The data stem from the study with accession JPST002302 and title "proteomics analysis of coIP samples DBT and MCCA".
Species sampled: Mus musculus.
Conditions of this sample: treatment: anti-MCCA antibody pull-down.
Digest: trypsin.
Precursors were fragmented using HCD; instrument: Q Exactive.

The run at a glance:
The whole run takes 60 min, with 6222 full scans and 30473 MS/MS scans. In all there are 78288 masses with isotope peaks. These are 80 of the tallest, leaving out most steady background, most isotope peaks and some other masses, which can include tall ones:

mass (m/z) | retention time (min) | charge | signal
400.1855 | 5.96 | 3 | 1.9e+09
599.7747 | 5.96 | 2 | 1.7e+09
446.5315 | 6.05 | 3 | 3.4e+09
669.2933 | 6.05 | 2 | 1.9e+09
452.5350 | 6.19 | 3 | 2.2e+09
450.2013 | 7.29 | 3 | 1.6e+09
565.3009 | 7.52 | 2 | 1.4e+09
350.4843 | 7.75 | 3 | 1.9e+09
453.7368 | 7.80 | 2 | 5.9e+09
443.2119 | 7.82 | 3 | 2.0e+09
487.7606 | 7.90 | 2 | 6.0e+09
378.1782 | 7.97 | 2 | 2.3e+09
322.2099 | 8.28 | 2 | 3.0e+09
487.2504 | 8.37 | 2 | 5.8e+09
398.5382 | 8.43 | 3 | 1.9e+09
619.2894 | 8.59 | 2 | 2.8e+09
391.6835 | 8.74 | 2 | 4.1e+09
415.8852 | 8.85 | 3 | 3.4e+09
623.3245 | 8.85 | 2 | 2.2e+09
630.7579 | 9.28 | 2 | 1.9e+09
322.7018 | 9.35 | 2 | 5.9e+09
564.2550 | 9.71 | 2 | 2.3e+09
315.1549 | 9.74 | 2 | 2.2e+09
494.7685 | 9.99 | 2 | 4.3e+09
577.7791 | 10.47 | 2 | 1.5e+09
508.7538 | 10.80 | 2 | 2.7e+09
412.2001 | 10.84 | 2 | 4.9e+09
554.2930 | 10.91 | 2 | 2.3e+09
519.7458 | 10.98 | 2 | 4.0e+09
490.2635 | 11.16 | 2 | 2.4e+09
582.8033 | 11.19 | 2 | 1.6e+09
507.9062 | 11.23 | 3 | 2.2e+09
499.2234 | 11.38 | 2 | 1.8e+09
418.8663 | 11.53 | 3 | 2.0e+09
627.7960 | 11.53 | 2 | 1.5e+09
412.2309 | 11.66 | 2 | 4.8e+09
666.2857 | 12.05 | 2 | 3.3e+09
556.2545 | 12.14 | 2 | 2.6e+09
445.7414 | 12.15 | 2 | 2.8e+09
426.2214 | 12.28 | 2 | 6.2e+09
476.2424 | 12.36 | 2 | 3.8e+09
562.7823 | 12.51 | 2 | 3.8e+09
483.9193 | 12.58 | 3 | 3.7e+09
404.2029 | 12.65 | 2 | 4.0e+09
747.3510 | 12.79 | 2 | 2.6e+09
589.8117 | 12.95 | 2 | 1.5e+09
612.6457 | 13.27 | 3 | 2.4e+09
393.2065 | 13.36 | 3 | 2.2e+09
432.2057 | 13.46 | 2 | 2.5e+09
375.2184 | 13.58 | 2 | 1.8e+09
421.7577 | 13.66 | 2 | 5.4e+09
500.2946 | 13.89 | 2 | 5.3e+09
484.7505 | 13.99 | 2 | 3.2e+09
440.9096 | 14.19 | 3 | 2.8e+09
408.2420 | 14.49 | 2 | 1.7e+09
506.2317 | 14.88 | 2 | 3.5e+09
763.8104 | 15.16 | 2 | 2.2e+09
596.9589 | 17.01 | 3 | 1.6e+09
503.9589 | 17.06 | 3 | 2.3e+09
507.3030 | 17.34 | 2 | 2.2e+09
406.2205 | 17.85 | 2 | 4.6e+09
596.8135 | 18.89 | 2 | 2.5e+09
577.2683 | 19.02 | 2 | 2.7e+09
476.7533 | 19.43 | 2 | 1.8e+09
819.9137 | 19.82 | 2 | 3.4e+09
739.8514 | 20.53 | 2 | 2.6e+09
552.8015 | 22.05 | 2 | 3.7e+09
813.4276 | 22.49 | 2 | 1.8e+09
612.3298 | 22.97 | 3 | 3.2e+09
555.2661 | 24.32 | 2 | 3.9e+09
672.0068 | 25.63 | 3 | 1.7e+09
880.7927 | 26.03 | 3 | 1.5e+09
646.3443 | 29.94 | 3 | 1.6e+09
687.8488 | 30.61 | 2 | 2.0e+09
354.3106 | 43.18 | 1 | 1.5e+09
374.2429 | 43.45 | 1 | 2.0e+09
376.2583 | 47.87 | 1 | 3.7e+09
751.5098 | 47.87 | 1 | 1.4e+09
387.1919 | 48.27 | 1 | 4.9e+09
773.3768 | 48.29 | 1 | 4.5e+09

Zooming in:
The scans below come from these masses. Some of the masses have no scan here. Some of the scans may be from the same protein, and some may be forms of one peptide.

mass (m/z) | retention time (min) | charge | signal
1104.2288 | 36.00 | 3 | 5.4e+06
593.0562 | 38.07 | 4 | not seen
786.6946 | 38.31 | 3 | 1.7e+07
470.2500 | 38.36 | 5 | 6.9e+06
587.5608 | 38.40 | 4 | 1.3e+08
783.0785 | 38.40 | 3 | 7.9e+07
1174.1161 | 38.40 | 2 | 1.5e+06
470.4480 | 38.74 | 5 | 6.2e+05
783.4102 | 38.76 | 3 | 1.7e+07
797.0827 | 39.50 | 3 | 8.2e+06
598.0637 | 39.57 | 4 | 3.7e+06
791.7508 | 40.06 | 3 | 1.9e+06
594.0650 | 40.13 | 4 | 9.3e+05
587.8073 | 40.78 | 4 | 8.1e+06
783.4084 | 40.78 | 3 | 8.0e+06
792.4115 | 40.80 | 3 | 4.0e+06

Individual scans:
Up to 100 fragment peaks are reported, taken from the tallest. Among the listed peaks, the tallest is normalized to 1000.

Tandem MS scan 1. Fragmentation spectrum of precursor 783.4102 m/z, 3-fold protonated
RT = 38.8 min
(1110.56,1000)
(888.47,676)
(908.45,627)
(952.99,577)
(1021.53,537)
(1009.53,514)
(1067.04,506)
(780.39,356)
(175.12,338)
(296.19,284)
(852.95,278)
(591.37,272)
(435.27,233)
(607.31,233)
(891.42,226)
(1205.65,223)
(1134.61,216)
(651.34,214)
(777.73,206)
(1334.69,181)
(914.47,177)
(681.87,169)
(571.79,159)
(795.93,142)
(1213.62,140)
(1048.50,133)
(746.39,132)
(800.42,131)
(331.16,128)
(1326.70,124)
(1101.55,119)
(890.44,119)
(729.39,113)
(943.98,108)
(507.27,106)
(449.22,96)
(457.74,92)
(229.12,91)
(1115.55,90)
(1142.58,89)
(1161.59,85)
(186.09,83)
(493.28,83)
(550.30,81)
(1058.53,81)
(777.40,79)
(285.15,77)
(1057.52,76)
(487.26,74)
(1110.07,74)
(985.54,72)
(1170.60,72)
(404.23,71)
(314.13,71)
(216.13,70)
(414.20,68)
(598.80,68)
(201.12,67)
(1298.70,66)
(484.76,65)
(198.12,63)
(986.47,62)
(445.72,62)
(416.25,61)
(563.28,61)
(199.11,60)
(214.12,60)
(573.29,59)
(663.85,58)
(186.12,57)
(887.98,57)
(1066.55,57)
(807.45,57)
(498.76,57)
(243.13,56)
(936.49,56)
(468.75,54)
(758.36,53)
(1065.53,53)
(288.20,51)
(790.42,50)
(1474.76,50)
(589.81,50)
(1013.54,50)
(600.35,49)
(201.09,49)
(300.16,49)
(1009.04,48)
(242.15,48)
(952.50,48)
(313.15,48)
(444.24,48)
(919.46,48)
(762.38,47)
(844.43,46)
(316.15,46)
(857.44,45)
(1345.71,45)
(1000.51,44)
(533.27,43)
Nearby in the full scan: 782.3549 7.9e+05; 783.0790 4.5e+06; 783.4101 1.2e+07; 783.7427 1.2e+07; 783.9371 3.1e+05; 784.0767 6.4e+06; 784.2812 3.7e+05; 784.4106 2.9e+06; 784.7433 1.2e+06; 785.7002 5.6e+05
Peak labels: 175.12 (y1 +R), 591.37 (y4 +FLR), 296.19 (y4^2), 807.45 (y6 +TD), 404.23 (y6^2), 936.49 (y7 +E), 468.75 (y7^2), 1065.53 (y8 +Q(deam)), 533.27 (y8^2), 589.81 (y9^2 +I), 681.87 (y11^2 +AL), 746.39 (y12^2 +E), 795.93 (y13^2 +V), 852.95 (y14^2 +N), 888.47 (y15^2 +A), 952.99 (y16^2 +E), 1009.53 (y17^2 +L), 1067.04 (y18^2 +D), 1110.56 (y19^2 +S), 216.13 (b2 +KS), 331.16 (b3 +D), 444.24 (b4 +L), 573.29 (b5 +E), 758.36 (b7 +AN), 857.44 (b8 +V), 1057.52 (b10 +EA), 1170.60 (b11 +L), 790.42 (y6-NH3), 919.46 (y7-NH3), 1048.50 (y8-NH3), 1161.59 (y9-NH3), 1345.71 (y11-NH3), 1474.76 (y12-NH3), 844.43 (y14-NH3^2), 943.98 (y16-H2O^2), 1058.53 (y18-NH3^2), 1101.55 (y19-H2O^2), 198.12 (b2-H2O), 199.11 (b2-NH3), 313.15 (b3-H2O), 314.13 (b3-NH3), 762.38 (b14-H2O^2), 416.25 (a4), 777.40 (precursor-H2O^3), 777.73 (precursor-NH3^3), 186.09 (internal AN), 186.12 (internal NV-CO), 201.09 (internal EA), 201.12 (internal DL-CO), 214.12 (internal NV), 229.12 (internal DL), 243.13 (internal LE), 285.15 (internal ANV), 300.16 (internal VEA), 316.15 (internal SDL), 414.20 (internal EANV)
Peptide: KSDLEANVEALIQ(deam)ETDFLRR
Estimated probability: 99%
Next best: none close

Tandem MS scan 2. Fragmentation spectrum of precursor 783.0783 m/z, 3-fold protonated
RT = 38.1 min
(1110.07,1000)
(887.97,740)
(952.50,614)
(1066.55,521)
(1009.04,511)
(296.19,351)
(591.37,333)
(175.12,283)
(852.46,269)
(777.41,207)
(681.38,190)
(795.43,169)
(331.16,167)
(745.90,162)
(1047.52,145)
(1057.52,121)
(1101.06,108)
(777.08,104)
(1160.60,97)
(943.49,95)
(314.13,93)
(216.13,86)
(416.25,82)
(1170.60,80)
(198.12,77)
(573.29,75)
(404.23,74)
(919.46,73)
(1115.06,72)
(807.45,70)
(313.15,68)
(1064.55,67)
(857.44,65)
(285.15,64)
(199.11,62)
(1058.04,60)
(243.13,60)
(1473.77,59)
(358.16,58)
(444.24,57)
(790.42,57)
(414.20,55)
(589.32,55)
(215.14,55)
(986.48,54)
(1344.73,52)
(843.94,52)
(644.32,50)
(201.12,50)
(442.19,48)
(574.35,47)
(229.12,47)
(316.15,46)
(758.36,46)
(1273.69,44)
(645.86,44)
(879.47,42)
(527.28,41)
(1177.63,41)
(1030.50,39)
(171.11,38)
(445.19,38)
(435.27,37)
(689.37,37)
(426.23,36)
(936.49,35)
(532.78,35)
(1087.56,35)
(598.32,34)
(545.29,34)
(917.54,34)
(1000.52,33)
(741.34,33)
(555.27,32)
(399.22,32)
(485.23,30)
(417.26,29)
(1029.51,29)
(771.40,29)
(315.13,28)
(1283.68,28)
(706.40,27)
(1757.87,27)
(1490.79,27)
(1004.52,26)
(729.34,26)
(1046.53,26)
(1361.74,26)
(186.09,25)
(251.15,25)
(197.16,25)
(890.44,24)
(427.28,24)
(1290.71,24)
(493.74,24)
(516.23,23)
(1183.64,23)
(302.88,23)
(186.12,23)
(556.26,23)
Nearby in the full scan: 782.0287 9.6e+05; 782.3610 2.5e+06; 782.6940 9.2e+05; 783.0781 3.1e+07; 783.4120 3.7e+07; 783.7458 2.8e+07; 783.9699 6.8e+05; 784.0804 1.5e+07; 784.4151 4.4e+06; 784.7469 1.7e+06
Compared with scan 1, the neutral mass is about 1.00 Da lighter. Shared peaks include scan 1's b10, b11, y1, y4, y4^2, y6, y6^2 and y7. Shifted by that mass, divided by the ion's charge: scan 1's y8 to 1064.55, y8^2 to 532.78, y9^2 to 589.32, y11^2 to 681.38, y12^2 to 745.90.
Peak labels: 175.12 (y1 +R), 591.37 (y4 +FLR), 296.19 (y4^2), 706.40 (y5 +D), 807.45 (y6 +T), 404.23 (y6^2), 936.49 (y7 +E), 1064.55 (y8 +Q), 532.78 (y8^2), 1177.63 (y9 +I), 589.32 (y9^2), 1290.71 (y10 +L), 645.86 (y10^2), 1361.74 (y11 +A), 681.38 (y11^2), 1490.79 (y12 +E), 745.90 (y12^2), 795.43 (y13^2 +V), 852.46 (y14^2 +N), 887.97 (y15^2 +A), 952.50 (y16^2 +E), 1009.04 (y17^2 +L), 1066.55 (y18^2 +D), 1110.07 (y19^2 +S), 216.13 (b2 +KS), 331.16 (b3 +D), 444.24 (b4 +L), 573.29 (b5 +E), 644.32 (b6 +A), 758.36 (b7 +N), 857.44 (b8 +V), 986.48 (b9 +E), 493.74 (b9^2), 1057.52 (b10 +A), 1170.60 (b11 +L), 1283.68 (b12 +I), 427.28 (y3-NH3), 574.35 (y4-NH3), 689.37 (y5-NH3), 790.42 (y6-NH3), 919.46 (y7-NH3), 1046.53 (y8-H2O), 1047.52 (y8-NH3), 1160.60 (y9-NH3), 1273.69 (y10-NH3), 1344.73 (y11-NH3), 1473.77 (y12-NH3), 843.94 (y14-NH3^2), 879.47 (y15-NH3^2), 943.49 (y16-H2O^2), 1000.52 (y17-NH3^2), 1058.04 (y18-NH3^2), 1101.06 (y19-H2O^2), 198.12 (b2-H2O), 199.11 (b2-NH3), 313.15 (b3-H2O), 314.13 (b3-NH3), 426.23 (b4-H2O), 555.27 (b5-H2O), 556.26 (b5-NH3), 741.34 (b7-NH3), 485.23 (b9-NH3^2), 416.25 (a4), 545.29 (a5), 777.08 (precursor-H2O^3), 777.41 (precursor-NH3^3), 186.09 (internal AN), 201.12 (internal DL-CO), 215.14 (internal LE-CO), 229.12 (internal DL), 243.13 (internal LE), 285.15 (internal ANV), 315.13 (internal EAN), 316.15 (internal SDL), 358.16 (internal DLE), 414.20 (internal EANV), 417.26 (internal FLR), 445.19 (internal SDLE)
Peptide: KSDLEANVEALIQETDFLRR
Estimated probability: 99%
Next best: none close

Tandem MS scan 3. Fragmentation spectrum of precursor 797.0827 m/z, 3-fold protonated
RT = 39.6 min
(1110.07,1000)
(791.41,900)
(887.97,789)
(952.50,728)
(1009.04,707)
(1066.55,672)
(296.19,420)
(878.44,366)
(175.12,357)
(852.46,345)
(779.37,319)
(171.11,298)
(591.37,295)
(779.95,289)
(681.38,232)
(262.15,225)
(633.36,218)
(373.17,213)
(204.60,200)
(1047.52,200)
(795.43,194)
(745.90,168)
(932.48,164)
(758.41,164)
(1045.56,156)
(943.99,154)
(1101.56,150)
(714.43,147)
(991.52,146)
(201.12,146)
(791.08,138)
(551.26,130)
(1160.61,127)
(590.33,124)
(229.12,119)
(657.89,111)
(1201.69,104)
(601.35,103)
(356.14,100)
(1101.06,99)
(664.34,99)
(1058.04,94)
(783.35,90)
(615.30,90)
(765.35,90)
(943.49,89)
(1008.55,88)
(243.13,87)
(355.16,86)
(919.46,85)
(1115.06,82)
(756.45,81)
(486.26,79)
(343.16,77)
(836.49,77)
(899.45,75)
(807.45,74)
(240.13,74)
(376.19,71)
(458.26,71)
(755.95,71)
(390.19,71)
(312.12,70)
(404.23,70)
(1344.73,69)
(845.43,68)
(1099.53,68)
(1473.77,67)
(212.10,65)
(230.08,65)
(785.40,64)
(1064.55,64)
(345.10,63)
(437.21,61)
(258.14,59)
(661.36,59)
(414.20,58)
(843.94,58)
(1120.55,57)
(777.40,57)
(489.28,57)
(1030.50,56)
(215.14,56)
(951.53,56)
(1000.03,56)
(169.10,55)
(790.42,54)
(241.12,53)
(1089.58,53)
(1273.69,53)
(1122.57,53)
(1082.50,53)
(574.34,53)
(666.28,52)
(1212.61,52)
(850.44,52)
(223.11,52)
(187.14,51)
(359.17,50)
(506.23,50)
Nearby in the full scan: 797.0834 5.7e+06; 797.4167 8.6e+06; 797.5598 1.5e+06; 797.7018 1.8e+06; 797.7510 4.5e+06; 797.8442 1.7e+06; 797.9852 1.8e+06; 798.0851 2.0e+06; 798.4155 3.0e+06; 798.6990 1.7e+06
Relative to scan 2, the neutral mass is about 42.01 Da heavier. The peaks in common include that scan's y12^2, y13^2, y14^2, y15^2, y16^2, y17^2, y18^2 and y19^2. Moved by the same mass: scan 2's b2 to 258.14, b3 to 373.17, b4 to 486.26, b5 to 615.30, b8 to 899.45.
Peak labels: 175.12 (y1 +R), 591.37 (y4 +FLR), 296.19 (y4^2), 807.45 (y6 +TD), 404.23 (y6^2), 1064.55 (y8 +QE), 681.38 (y11^2 +ALI), 745.90 (y12^2 +E), 795.43 (y13^2 +V), 852.46 (y14^2 +N), 887.97 (y15^2 +A), 952.50 (y16^2 +E), 1009.04 (y17^2 +L), 1066.55 (y18^2 +D), 1110.07 (y19^2 +S), 171.11 (b1 +(ac)-K), 258.14 (b2 +S), 373.17 (b3 +D), 486.26 (b4 +L), 615.30 (b5 +E), 899.45 (b8 +ANV), 1099.53 (b10 +EA), 1212.61 (b11 +L), 574.34 (y4-NH3), 790.42 (y6-NH3), 919.46 (y7-NH3), 1047.52 (y8-NH3), 1160.61 (y9-NH3), 1273.69 (y10-NH3), 1344.73 (y11-NH3), 1473.77 (y12-NH3), 843.94 (y14-NH3^2), 943.49 (y16-H2O^2), 943.99 (y16-NH3^2), 1000.03 (y17-H2O^2), 1058.04 (y18-NH3^2), 1101.06 (y19-H2O^2), 1101.56 (y19-NH3^2), 240.13 (b2-H2O), 241.12 (b2-NH3), 355.16 (b3-H2O), 356.14 (b3-NH3), 783.35 (b7-NH3), 506.23 (b9-NH3^2), 1082.50 (b10-NH3), 458.26 (a4), 791.08 (precursor-H2O^3), 791.41 (precursor-NH3^3), 201.12 (internal DL-CO), 215.14 (internal LE-CO), 229.12 (internal DL), 243.13 (internal LE), 343.16 (internal NVE), 414.20 (internal EANV)
Peptide: (ac)-KSDLEANVEALIQETDFLRR
Estimated probability: 90%
Next best: none close

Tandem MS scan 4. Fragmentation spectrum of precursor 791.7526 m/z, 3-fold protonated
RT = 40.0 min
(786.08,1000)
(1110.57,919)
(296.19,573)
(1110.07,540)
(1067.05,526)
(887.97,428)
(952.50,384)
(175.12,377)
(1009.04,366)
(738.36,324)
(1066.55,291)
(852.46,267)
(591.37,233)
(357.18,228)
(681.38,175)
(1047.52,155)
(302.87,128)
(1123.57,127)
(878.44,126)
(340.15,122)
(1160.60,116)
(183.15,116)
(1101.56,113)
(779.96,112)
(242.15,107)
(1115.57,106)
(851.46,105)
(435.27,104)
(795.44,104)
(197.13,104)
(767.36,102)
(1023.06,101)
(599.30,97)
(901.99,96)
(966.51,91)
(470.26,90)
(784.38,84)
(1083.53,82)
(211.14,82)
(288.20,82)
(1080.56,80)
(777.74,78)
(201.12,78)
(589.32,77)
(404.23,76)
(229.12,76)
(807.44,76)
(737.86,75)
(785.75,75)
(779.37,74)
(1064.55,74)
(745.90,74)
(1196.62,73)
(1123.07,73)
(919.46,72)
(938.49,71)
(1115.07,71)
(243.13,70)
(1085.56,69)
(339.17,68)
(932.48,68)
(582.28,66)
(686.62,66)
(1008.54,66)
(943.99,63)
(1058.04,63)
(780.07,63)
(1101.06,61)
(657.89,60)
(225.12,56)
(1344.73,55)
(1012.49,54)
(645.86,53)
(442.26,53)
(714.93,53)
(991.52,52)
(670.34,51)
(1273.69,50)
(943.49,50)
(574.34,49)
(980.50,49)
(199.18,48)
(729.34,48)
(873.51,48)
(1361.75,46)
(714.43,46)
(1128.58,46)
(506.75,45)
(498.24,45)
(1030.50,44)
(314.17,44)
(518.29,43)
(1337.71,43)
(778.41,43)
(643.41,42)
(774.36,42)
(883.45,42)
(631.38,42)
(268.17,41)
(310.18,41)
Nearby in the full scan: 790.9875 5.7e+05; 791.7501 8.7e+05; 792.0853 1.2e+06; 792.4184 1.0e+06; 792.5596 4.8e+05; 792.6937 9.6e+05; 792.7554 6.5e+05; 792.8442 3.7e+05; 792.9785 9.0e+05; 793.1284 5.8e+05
Relative to scan 2, this peptide measures about 26.02 Da heavier. The peaks in common include that scan's y12^2, y13^2, y14^2, y15^2, y16^2, y17^2, y18^2 and y19^2. Moved by the same mass: scan 2's b2 to 242.15, b3 to 357.18, b4 to 470.26, b5 to 599.30, b6 to 670.34.
Peak labels: 175.12 (y1 +R), 591.37 (y4 +FLR), 296.19 (y4^2), 807.44 (y6 +TD), 404.23 (y6^2), 1064.55 (y8 +QE), 589.32 (y9^2 +I), 645.86 (y10^2 +L), 1361.75 (y11 +A), 681.38 (y11^2), 745.90 (y12^2 +E), 795.44 (y13^2 +V), 852.46 (y14^2 +N), 887.97 (y15^2 +A), 952.50 (y16^2 +E), 1009.04 (y17^2 +L), 1066.55 (y18^2 +D), 1110.07 (y19^2 +S), 242.15 (b2 +(+26)-KS), 357.18 (b3 +D), 470.26 (b4 +L), 599.30 (b5 +E), 670.34 (b6 +A), 784.38 (b7 +N), 883.45 (b8 +V), 1012.49 (b9 +E), 506.75 (b9^2), 1083.53 (b10 +A), 1196.62 (b11 +L), 574.34 (y4-NH3), 919.46 (y7-NH3), 1047.52 (y8-NH3), 1160.60 (y9-NH3), 1273.69 (y10-NH3), 1344.73 (y11-NH3), 943.49 (y16-H2O^2), 1058.04 (y18-NH3^2), 1101.06 (y19-H2O^2), 225.12 (b2-NH3), 339.17 (b3-H2O), 340.15 (b3-NH3), 582.28 (b5-NH3), 767.36 (b7-NH3), 498.24 (b9-NH3^2), 442.26 (a4), 785.75 (precursor-H2O^3), 786.08 (precursor-NH3^3), 201.12 (internal DL-CO), 229.12 (internal DL), 243.13 (internal LE), 314.17 (internal LEA), 943.99 (y16-H2O^2 iso1), 1067.05 (y18^2 iso1), 1101.56 (y19-H2O^2 iso1), 1110.57 (y19^2 iso1)
Peptide: (+26)-KSDLEANVEALIQETDFLRR
Estimated probability: 90%
Next best: none close

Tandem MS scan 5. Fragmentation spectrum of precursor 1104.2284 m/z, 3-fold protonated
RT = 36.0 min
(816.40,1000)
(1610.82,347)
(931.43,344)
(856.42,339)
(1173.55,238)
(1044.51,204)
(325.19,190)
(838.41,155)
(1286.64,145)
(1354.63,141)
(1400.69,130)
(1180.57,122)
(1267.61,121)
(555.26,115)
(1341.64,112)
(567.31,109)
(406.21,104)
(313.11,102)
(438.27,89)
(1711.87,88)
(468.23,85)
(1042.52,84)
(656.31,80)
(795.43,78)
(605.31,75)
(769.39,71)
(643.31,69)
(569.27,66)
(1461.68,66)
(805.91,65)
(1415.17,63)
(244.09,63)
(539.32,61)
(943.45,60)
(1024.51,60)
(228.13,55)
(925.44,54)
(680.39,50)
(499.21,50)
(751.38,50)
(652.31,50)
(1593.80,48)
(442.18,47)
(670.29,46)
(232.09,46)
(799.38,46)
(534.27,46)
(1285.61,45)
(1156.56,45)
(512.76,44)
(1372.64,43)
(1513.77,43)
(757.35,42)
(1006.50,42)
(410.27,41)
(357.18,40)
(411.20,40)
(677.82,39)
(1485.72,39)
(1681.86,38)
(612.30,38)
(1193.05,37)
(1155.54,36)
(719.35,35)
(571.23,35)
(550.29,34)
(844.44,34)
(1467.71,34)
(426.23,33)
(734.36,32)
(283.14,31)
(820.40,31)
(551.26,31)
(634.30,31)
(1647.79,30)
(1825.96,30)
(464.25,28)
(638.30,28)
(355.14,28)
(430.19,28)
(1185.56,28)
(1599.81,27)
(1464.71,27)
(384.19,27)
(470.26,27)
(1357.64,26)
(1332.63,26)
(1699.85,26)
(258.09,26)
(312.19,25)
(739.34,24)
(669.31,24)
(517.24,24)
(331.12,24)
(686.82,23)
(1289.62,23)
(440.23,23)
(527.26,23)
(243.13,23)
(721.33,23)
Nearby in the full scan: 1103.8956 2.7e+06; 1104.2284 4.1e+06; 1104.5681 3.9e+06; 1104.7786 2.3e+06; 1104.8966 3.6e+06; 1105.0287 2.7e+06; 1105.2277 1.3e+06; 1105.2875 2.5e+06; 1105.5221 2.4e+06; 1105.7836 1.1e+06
Peak labels: -
Peptide: no peptide assigned

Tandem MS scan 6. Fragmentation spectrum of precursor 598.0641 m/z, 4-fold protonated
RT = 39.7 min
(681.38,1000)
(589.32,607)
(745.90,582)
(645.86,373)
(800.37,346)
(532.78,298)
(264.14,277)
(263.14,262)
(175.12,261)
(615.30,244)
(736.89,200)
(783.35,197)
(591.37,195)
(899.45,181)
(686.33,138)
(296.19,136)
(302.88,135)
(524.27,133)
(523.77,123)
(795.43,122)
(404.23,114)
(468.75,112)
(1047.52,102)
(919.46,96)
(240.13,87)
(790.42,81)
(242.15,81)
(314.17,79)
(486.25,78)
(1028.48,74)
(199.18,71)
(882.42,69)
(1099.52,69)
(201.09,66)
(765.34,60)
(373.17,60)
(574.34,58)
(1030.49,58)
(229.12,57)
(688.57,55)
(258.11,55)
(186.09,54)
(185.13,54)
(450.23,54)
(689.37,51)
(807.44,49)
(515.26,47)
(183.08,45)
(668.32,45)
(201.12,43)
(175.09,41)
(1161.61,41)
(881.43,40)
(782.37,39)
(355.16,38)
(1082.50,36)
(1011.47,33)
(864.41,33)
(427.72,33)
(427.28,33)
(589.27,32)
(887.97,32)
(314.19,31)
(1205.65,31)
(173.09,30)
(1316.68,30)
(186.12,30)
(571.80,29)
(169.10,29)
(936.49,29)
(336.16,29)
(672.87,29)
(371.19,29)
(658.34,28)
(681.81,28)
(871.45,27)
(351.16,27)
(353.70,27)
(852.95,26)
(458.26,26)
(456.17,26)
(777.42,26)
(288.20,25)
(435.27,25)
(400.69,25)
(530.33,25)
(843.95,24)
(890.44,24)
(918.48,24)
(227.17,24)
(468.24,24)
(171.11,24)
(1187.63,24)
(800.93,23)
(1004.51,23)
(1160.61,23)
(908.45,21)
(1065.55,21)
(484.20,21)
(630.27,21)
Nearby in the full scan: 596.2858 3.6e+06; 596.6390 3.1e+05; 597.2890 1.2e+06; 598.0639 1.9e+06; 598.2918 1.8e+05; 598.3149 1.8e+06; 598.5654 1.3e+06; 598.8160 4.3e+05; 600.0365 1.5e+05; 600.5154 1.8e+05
Same neutral mass as scan 3, in a different charge state and at about the same time. The peaks in common include scan 3's y4, y4^2, y6, y6^2, y11^2, y12^2, y13^2 and y15^2.
Peak labels: 175.12 (y1 +R), 591.37 (y4 +FLR), 296.19 (y4^2), 353.70 (y5^2 +D), 807.44 (y6 +T), 404.23 (y6^2), 936.49 (y7 +E), 468.75 (y7^2), 532.78 (y8^2 +Q), 589.32 (y9^2 +I), 645.86 (y10^2 +L), 681.38 (y11^2 +A), 745.90 (y12^2 +E), 795.43 (y13^2 +V), 887.97 (y15^2 +AN), 171.11 (b1 +(ac)-K), 373.17 (b3 +SD), 486.25 (b4 +L), 615.30 (b5 +E), 686.33 (b6 +A), 800.37 (b7 +N), 400.69 (b7^2), 899.45 (b8 +V), 450.23 (b8^2), 1028.48 (b9 +E), 1099.52 (b10 +A), 314.19 (y2-NH3), 427.28 (y3-NH3), 574.34 (y4-NH3), 689.37 (y5-NH3), 790.42 (y6-NH3), 918.48 (y7-H2O), 919.46 (y7-NH3), 1047.52 (y8-NH3), 523.77 (y8-H2O^2), 524.27 (y8-NH3^2), 1160.61 (y9-NH3), 672.87 (y11-NH3^2), 736.89 (y12-H2O^2), 843.95 (y14-NH3^2), 240.13 (b2-H2O), 355.16 (b3-H2O), 468.24 (b4-H2O), 668.32 (b6-H2O), 782.37 (b7-H2O), 783.35 (b7-NH3), 881.43 (b8-H2O), 882.42 (b8-NH3), 1011.47 (b9-NH3), 1082.50 (b10-NH3), 458.26 (a4), 658.34 (a6), 871.45 (a8), 173.09 (internal EA-CO), 183.08 (internal EA-H2O), 185.13 (internal AL), 186.09 (internal AN), 199.18 (internal LI-CO), 201.09 (internal EA), 201.12 (internal DL-CO), 227.17 (internal LI), 229.12 (internal DL), 242.15 (internal IQ), 258.11 (internal QE), 314.17 (internal LEA), 371.19 (internal IQE)
Peptide: (ac)-KSDLEANVEALIQETDFLRR
Estimated probability: 90%
Next best: none close

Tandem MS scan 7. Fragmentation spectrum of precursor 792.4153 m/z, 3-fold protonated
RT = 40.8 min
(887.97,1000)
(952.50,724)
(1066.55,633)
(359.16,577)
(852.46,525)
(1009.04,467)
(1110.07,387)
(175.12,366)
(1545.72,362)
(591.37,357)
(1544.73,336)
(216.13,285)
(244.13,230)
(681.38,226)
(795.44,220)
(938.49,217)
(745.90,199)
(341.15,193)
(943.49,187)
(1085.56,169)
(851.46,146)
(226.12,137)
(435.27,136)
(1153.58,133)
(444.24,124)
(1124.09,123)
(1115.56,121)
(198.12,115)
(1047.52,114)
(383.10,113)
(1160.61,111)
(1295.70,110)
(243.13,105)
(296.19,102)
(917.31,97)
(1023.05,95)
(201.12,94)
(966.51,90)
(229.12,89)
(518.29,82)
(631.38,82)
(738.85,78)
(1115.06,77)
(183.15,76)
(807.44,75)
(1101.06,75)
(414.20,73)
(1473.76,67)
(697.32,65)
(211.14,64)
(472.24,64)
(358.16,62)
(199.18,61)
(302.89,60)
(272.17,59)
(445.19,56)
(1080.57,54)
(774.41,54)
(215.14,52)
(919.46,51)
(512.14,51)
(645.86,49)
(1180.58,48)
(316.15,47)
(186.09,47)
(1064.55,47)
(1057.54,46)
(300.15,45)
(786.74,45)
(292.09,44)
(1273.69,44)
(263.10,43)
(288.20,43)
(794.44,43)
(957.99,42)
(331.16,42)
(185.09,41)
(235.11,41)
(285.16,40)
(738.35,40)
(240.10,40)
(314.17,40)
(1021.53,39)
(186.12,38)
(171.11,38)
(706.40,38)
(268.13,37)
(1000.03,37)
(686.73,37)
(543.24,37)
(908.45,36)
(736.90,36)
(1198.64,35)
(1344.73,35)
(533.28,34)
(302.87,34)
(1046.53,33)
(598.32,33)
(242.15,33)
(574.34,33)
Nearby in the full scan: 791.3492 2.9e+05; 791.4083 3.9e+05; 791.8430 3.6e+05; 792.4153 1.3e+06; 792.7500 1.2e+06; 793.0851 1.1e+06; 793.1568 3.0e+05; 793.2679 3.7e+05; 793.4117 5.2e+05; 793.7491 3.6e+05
Relative to scan 2, the neutral mass is about 28.01 Da heavier. Recurring here: that scan's y12^2, y13^2, y14^2, y15^2, y16^2, y17^2, y18^2 and y19^2.
Peak labels: 175.12 (y1 +R), 591.37 (y4 +FLR), 296.19 (y4^2), 706.40 (y5 +D), 807.44 (y6 +T), 1064.55 (y8 +QE), 645.86 (y10^2 +LI), 681.38 (y11^2 +A), 745.90 (y12^2 +E), 795.44 (y13^2 +V), 852.46 (y14^2 +N), 887.97 (y15^2 +A), 952.50 (y16^2 +E), 1009.04 (y17^2 +L), 1066.55 (y18^2 +D), 1110.07 (y19^2 +S), 244.13 (b2 +K(fo)S), 359.16 (b3 +D), 472.24 (b4 +L), 1101.06 (b19^2), 574.34 (y4-NH3), 919.46 (y7-NH3), 1046.53 (y8-H2O), 1047.52 (y8-NH3), 1160.61 (y9-NH3), 1273.69 (y10-NH3), 1344.73 (y11-NH3), 1473.76 (y12-NH3), 736.90 (y12-H2O^2), 943.49 (y16-H2O^2), 1000.03 (y17-H2O^2), 1057.54 (y18-H2O^2), 226.12 (b2-H2O), 341.15 (b3-H2O), 1180.58 (b11-H2O), 216.13 (a2), 331.16 (a3), 444.24 (a4), 786.74 (precursor-NH3^3), 186.09 (internal AN), 201.12 (internal DL-CO), 215.14 (internal LE-CO), 229.12 (internal DL), 235.11 (internal DF-CO), 242.15 (internal IQ), 243.13 (internal LE), 263.10 (internal DF), 285.16 (internal ANV), 300.15 (internal VEA), 314.17 (internal LEA), 316.15 (internal SDL), 358.16 (internal DLE), 414.20 (internal EANV), 445.19 (internal SDLE)
Peptide: K(fo)SDLEANVEALIQETDFLRR
Estimated probability: 90%
Next best: none close

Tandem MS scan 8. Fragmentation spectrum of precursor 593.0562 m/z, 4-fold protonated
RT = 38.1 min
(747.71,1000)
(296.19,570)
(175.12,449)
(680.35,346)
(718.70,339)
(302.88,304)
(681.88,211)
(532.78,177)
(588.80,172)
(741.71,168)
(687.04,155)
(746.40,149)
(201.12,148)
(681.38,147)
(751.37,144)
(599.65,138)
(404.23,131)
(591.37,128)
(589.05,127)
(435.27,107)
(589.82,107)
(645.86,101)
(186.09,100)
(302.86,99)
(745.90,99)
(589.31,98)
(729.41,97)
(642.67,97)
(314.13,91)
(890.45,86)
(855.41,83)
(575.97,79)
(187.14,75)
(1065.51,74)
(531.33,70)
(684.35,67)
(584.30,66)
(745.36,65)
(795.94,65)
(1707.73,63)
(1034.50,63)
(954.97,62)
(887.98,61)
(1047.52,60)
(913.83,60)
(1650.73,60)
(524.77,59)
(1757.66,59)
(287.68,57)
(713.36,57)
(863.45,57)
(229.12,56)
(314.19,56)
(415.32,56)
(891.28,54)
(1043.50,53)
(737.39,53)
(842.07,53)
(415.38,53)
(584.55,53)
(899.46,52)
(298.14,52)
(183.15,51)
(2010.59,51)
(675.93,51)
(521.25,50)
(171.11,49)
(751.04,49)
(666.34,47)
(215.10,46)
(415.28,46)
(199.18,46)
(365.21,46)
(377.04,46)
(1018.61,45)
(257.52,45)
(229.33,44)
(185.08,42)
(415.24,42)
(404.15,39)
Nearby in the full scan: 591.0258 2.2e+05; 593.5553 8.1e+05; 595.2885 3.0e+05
Peak labels: -
Peptide: not identified

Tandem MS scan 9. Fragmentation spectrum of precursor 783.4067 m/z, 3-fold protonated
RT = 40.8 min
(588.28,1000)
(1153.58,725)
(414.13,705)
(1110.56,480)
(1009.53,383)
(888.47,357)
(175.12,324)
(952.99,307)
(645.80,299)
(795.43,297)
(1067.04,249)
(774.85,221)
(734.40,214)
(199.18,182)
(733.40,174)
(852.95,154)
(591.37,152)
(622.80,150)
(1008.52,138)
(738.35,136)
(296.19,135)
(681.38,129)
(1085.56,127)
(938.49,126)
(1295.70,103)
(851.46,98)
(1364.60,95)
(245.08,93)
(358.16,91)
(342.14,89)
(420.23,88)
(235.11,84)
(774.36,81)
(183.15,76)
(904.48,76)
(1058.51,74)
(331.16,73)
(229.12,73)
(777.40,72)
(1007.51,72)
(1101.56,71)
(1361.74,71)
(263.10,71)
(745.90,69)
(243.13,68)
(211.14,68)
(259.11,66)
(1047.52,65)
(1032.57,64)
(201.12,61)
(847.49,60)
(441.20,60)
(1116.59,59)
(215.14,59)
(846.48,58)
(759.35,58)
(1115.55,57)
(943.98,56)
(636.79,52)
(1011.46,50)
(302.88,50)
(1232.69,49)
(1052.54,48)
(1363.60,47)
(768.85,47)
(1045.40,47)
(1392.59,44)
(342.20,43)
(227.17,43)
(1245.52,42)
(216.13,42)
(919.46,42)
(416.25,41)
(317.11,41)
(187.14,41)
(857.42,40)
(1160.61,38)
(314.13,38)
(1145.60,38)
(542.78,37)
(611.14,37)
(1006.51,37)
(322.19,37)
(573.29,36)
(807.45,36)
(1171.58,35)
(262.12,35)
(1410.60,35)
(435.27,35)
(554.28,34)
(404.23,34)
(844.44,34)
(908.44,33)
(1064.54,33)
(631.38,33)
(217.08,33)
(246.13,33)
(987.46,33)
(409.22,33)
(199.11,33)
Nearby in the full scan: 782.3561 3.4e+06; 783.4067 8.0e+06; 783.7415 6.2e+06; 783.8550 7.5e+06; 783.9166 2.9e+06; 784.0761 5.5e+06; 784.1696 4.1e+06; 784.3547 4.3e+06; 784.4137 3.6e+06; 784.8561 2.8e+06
Same precursor as scan 1, but 2 min later. A modification may sit on another residue here, which would move the fragments between the two sites. Recurring here: that scan's y6, y6^2, y14^2, y15^2, y16^2, y17^2, y18^2 and y19^2.
Peak labels: 175.12 (y1 +R), 591.37 (y4 +FLR), 296.19 (y4^2), 807.45 (y6 +TD), 404.23 (y6^2), 1064.54 (y8 +QE), 1361.74 (y11 +ALI), 681.38 (y11^2), 745.90 (y12^2 +E), 795.43 (y13^2 +V), 852.95 (y14^2 +N(deam)), 888.47 (y15^2 +A), 952.99 (y16^2 +E), 1009.53 (y17^2 +L), 1067.04 (y18^2 +D), 1110.56 (y19^2 +S), 216.13 (b2 +KS), 331.16 (b3 +D), 573.29 (b5 +LE), 759.35 (b7 +AN(deam)), 987.46 (b9 +VE), 1171.58 (b11 +AL), 919.46 (y7-NH3), 1047.52 (y8-NH3), 1160.61 (y9-NH3), 844.44 (y14-NH3^2), 943.98 (y16-H2O^2), 1101.56 (y19-H2O^2), 199.11 (b2-NH3), 314.13 (b3-NH3), 1153.58 (b11-H2O), 777.40 (precursor-H2O^3), 199.18 (internal LI-CO), 201.12 (internal DL-CO), 215.14 (internal LE-CO), 217.08 (internal TD), 227.17 (internal LI), 229.12 (internal DL), 235.11 (internal DF-CO), 243.13 (internal LE), 263.10 (internal DF), 358.16 (internal DLE)
Peptide: KSDLEAN(deam)VEALIQETDFLRR
Estimated probability: 99%
Next best: none close

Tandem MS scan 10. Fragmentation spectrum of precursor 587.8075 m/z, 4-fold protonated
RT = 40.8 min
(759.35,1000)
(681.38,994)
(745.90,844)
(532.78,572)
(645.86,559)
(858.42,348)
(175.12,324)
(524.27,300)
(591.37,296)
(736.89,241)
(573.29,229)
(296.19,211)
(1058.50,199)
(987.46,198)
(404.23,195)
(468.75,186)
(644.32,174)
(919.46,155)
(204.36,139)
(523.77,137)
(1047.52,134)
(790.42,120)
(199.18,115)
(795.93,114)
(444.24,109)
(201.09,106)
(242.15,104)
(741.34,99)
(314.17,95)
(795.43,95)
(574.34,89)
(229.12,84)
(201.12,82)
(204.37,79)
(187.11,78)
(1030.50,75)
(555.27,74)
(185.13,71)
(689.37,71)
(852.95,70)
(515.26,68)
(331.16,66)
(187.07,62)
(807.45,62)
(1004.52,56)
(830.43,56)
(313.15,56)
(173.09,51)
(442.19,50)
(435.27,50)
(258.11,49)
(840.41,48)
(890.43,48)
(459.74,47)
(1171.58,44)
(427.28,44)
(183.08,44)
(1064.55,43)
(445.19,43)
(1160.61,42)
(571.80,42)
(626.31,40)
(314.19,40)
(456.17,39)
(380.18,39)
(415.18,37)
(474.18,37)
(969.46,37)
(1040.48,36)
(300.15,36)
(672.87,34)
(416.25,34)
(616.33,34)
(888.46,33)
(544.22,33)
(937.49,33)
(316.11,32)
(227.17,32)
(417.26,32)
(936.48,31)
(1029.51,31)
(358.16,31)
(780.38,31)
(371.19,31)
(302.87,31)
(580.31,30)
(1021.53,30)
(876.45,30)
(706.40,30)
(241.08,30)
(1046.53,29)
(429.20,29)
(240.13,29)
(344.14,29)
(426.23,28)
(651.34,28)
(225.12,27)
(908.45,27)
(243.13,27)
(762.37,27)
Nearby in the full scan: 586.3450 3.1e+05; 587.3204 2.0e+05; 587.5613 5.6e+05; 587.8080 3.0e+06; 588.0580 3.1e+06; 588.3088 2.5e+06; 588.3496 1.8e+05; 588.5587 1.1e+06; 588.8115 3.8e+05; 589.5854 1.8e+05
Same neutral mass as scan 9, in a different charge state and at about the same time. Recurring here: that scan's y6, y6^2, y8, y11^2, y12^2, y13^2, y14^2 and y15^2.
Peak labels: 175.12 (y1 +R), 591.37 (y4 +FLR), 296.19 (y4^2), 706.40 (y5 +D), 807.45 (y6 +T), 404.23 (y6^2), 936.48 (y7 +E), 468.75 (y7^2), 1064.55 (y8 +Q), 532.78 (y8^2), 645.86 (y10^2 +LI), 681.38 (y11^2 +A), 745.90 (y12^2 +E), 795.43 (y13^2 +V), 852.95 (y14^2 +N(deam)), 888.46 (y15^2 +A), 331.16 (b3 +KSD), 444.24 (b4 +L), 573.29 (b5 +E), 644.32 (b6 +A), 759.35 (b7 +N(deam)), 380.18 (b7^2), 858.42 (b8 +V), 987.46 (b9 +E), 1058.50 (b10 +A), 1171.58 (b11 +L), 314.19 (y2-NH3), 427.28 (y3-NH3), 574.34 (y4-NH3), 689.37 (y5-NH3), 790.42 (y6-NH3), 919.46 (y7-NH3), 459.74 (y7-H2O^2), 1046.53 (y8-H2O), 1047.52 (y8-NH3), 523.77 (y8-H2O^2), 524.27 (y8-NH3^2), 1160.61 (y9-NH3), 580.31 (y9-H2O^2), 672.87 (y11-NH3^2), 736.89 (y12-H2O^2), 313.15 (b3-H2O), 426.23 (b4-H2O), 555.27 (b5-H2O), 626.31 (b6-H2O), 741.34 (b7-H2O), 840.41 (b8-H2O), 969.46 (b9-H2O), 1040.48 (b10-H2O), 416.25 (a4), 616.33 (a6), 830.43 (a8), 1030.50 (a10), 173.09 (internal EA-CO), 183.08 (internal EA-H2O), 185.13 (internal AL), 187.07 (internal AN(deam)), 199.18 (internal LI-CO), 201.09 (internal EA), 201.12 (internal DL-CO), 225.12 (internal LE-H2O), 227.17 (internal LI), 229.12 (internal DL), 242.15 (internal IQ), 243.13 (internal LE), 258.11 (internal QE), 300.15 (internal VEA), 314.17 (internal LEA), 316.11 (internal EAN(deam)), 344.14 (internal N(deam)VE), 358.16 (internal DLE), 371.19 (internal IQE), 415.18 (internal EAN(deam)V), 417.26 (internal FLR), 429.20 (internal DLEA), 445.19 (internal SDLE), 474.18 (internal QETD), 795.93 (y13^2 iso1), 937.49 (y7 iso1)
Peptide: KSDLEAN(deam)VEALIQETDFLRR
Estimated probability: 99%
Next best: none close

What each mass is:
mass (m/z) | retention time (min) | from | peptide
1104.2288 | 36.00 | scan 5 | unlabelled
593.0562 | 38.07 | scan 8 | unlabelled
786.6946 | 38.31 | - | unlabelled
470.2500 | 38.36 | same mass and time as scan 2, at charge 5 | KSDLEANVEALIQETDFLRR
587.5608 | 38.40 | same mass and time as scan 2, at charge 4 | KSDLEANVEALIQETDFLRR
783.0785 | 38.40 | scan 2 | KSDLEANVEALIQETDFLRR
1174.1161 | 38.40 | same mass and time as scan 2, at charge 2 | KSDLEANVEALIQETDFLRR
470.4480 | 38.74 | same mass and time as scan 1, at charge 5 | KSDLEANVEALIQ(deam)ETDFLRR
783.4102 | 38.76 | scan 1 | KSDLEANVEALIQ(deam)ETDFLRR
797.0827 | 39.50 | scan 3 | (ac)-KSDLEANVEALIQETDFLRR
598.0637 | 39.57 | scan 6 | (ac)-KSDLEANVEALIQETDFLRR
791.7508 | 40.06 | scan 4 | (+26)-KSDLEANVEALIQETDFLRR
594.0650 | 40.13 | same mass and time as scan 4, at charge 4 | (+26)-KSDLEANVEALIQETDFLRR
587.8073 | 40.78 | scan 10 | KSDLEAN(deam)VEALIQETDFLRR
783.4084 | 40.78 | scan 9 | KSDLEAN(deam)VEALIQETDFLRR
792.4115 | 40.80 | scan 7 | K(fo)SDLEANVEALIQETDFLRR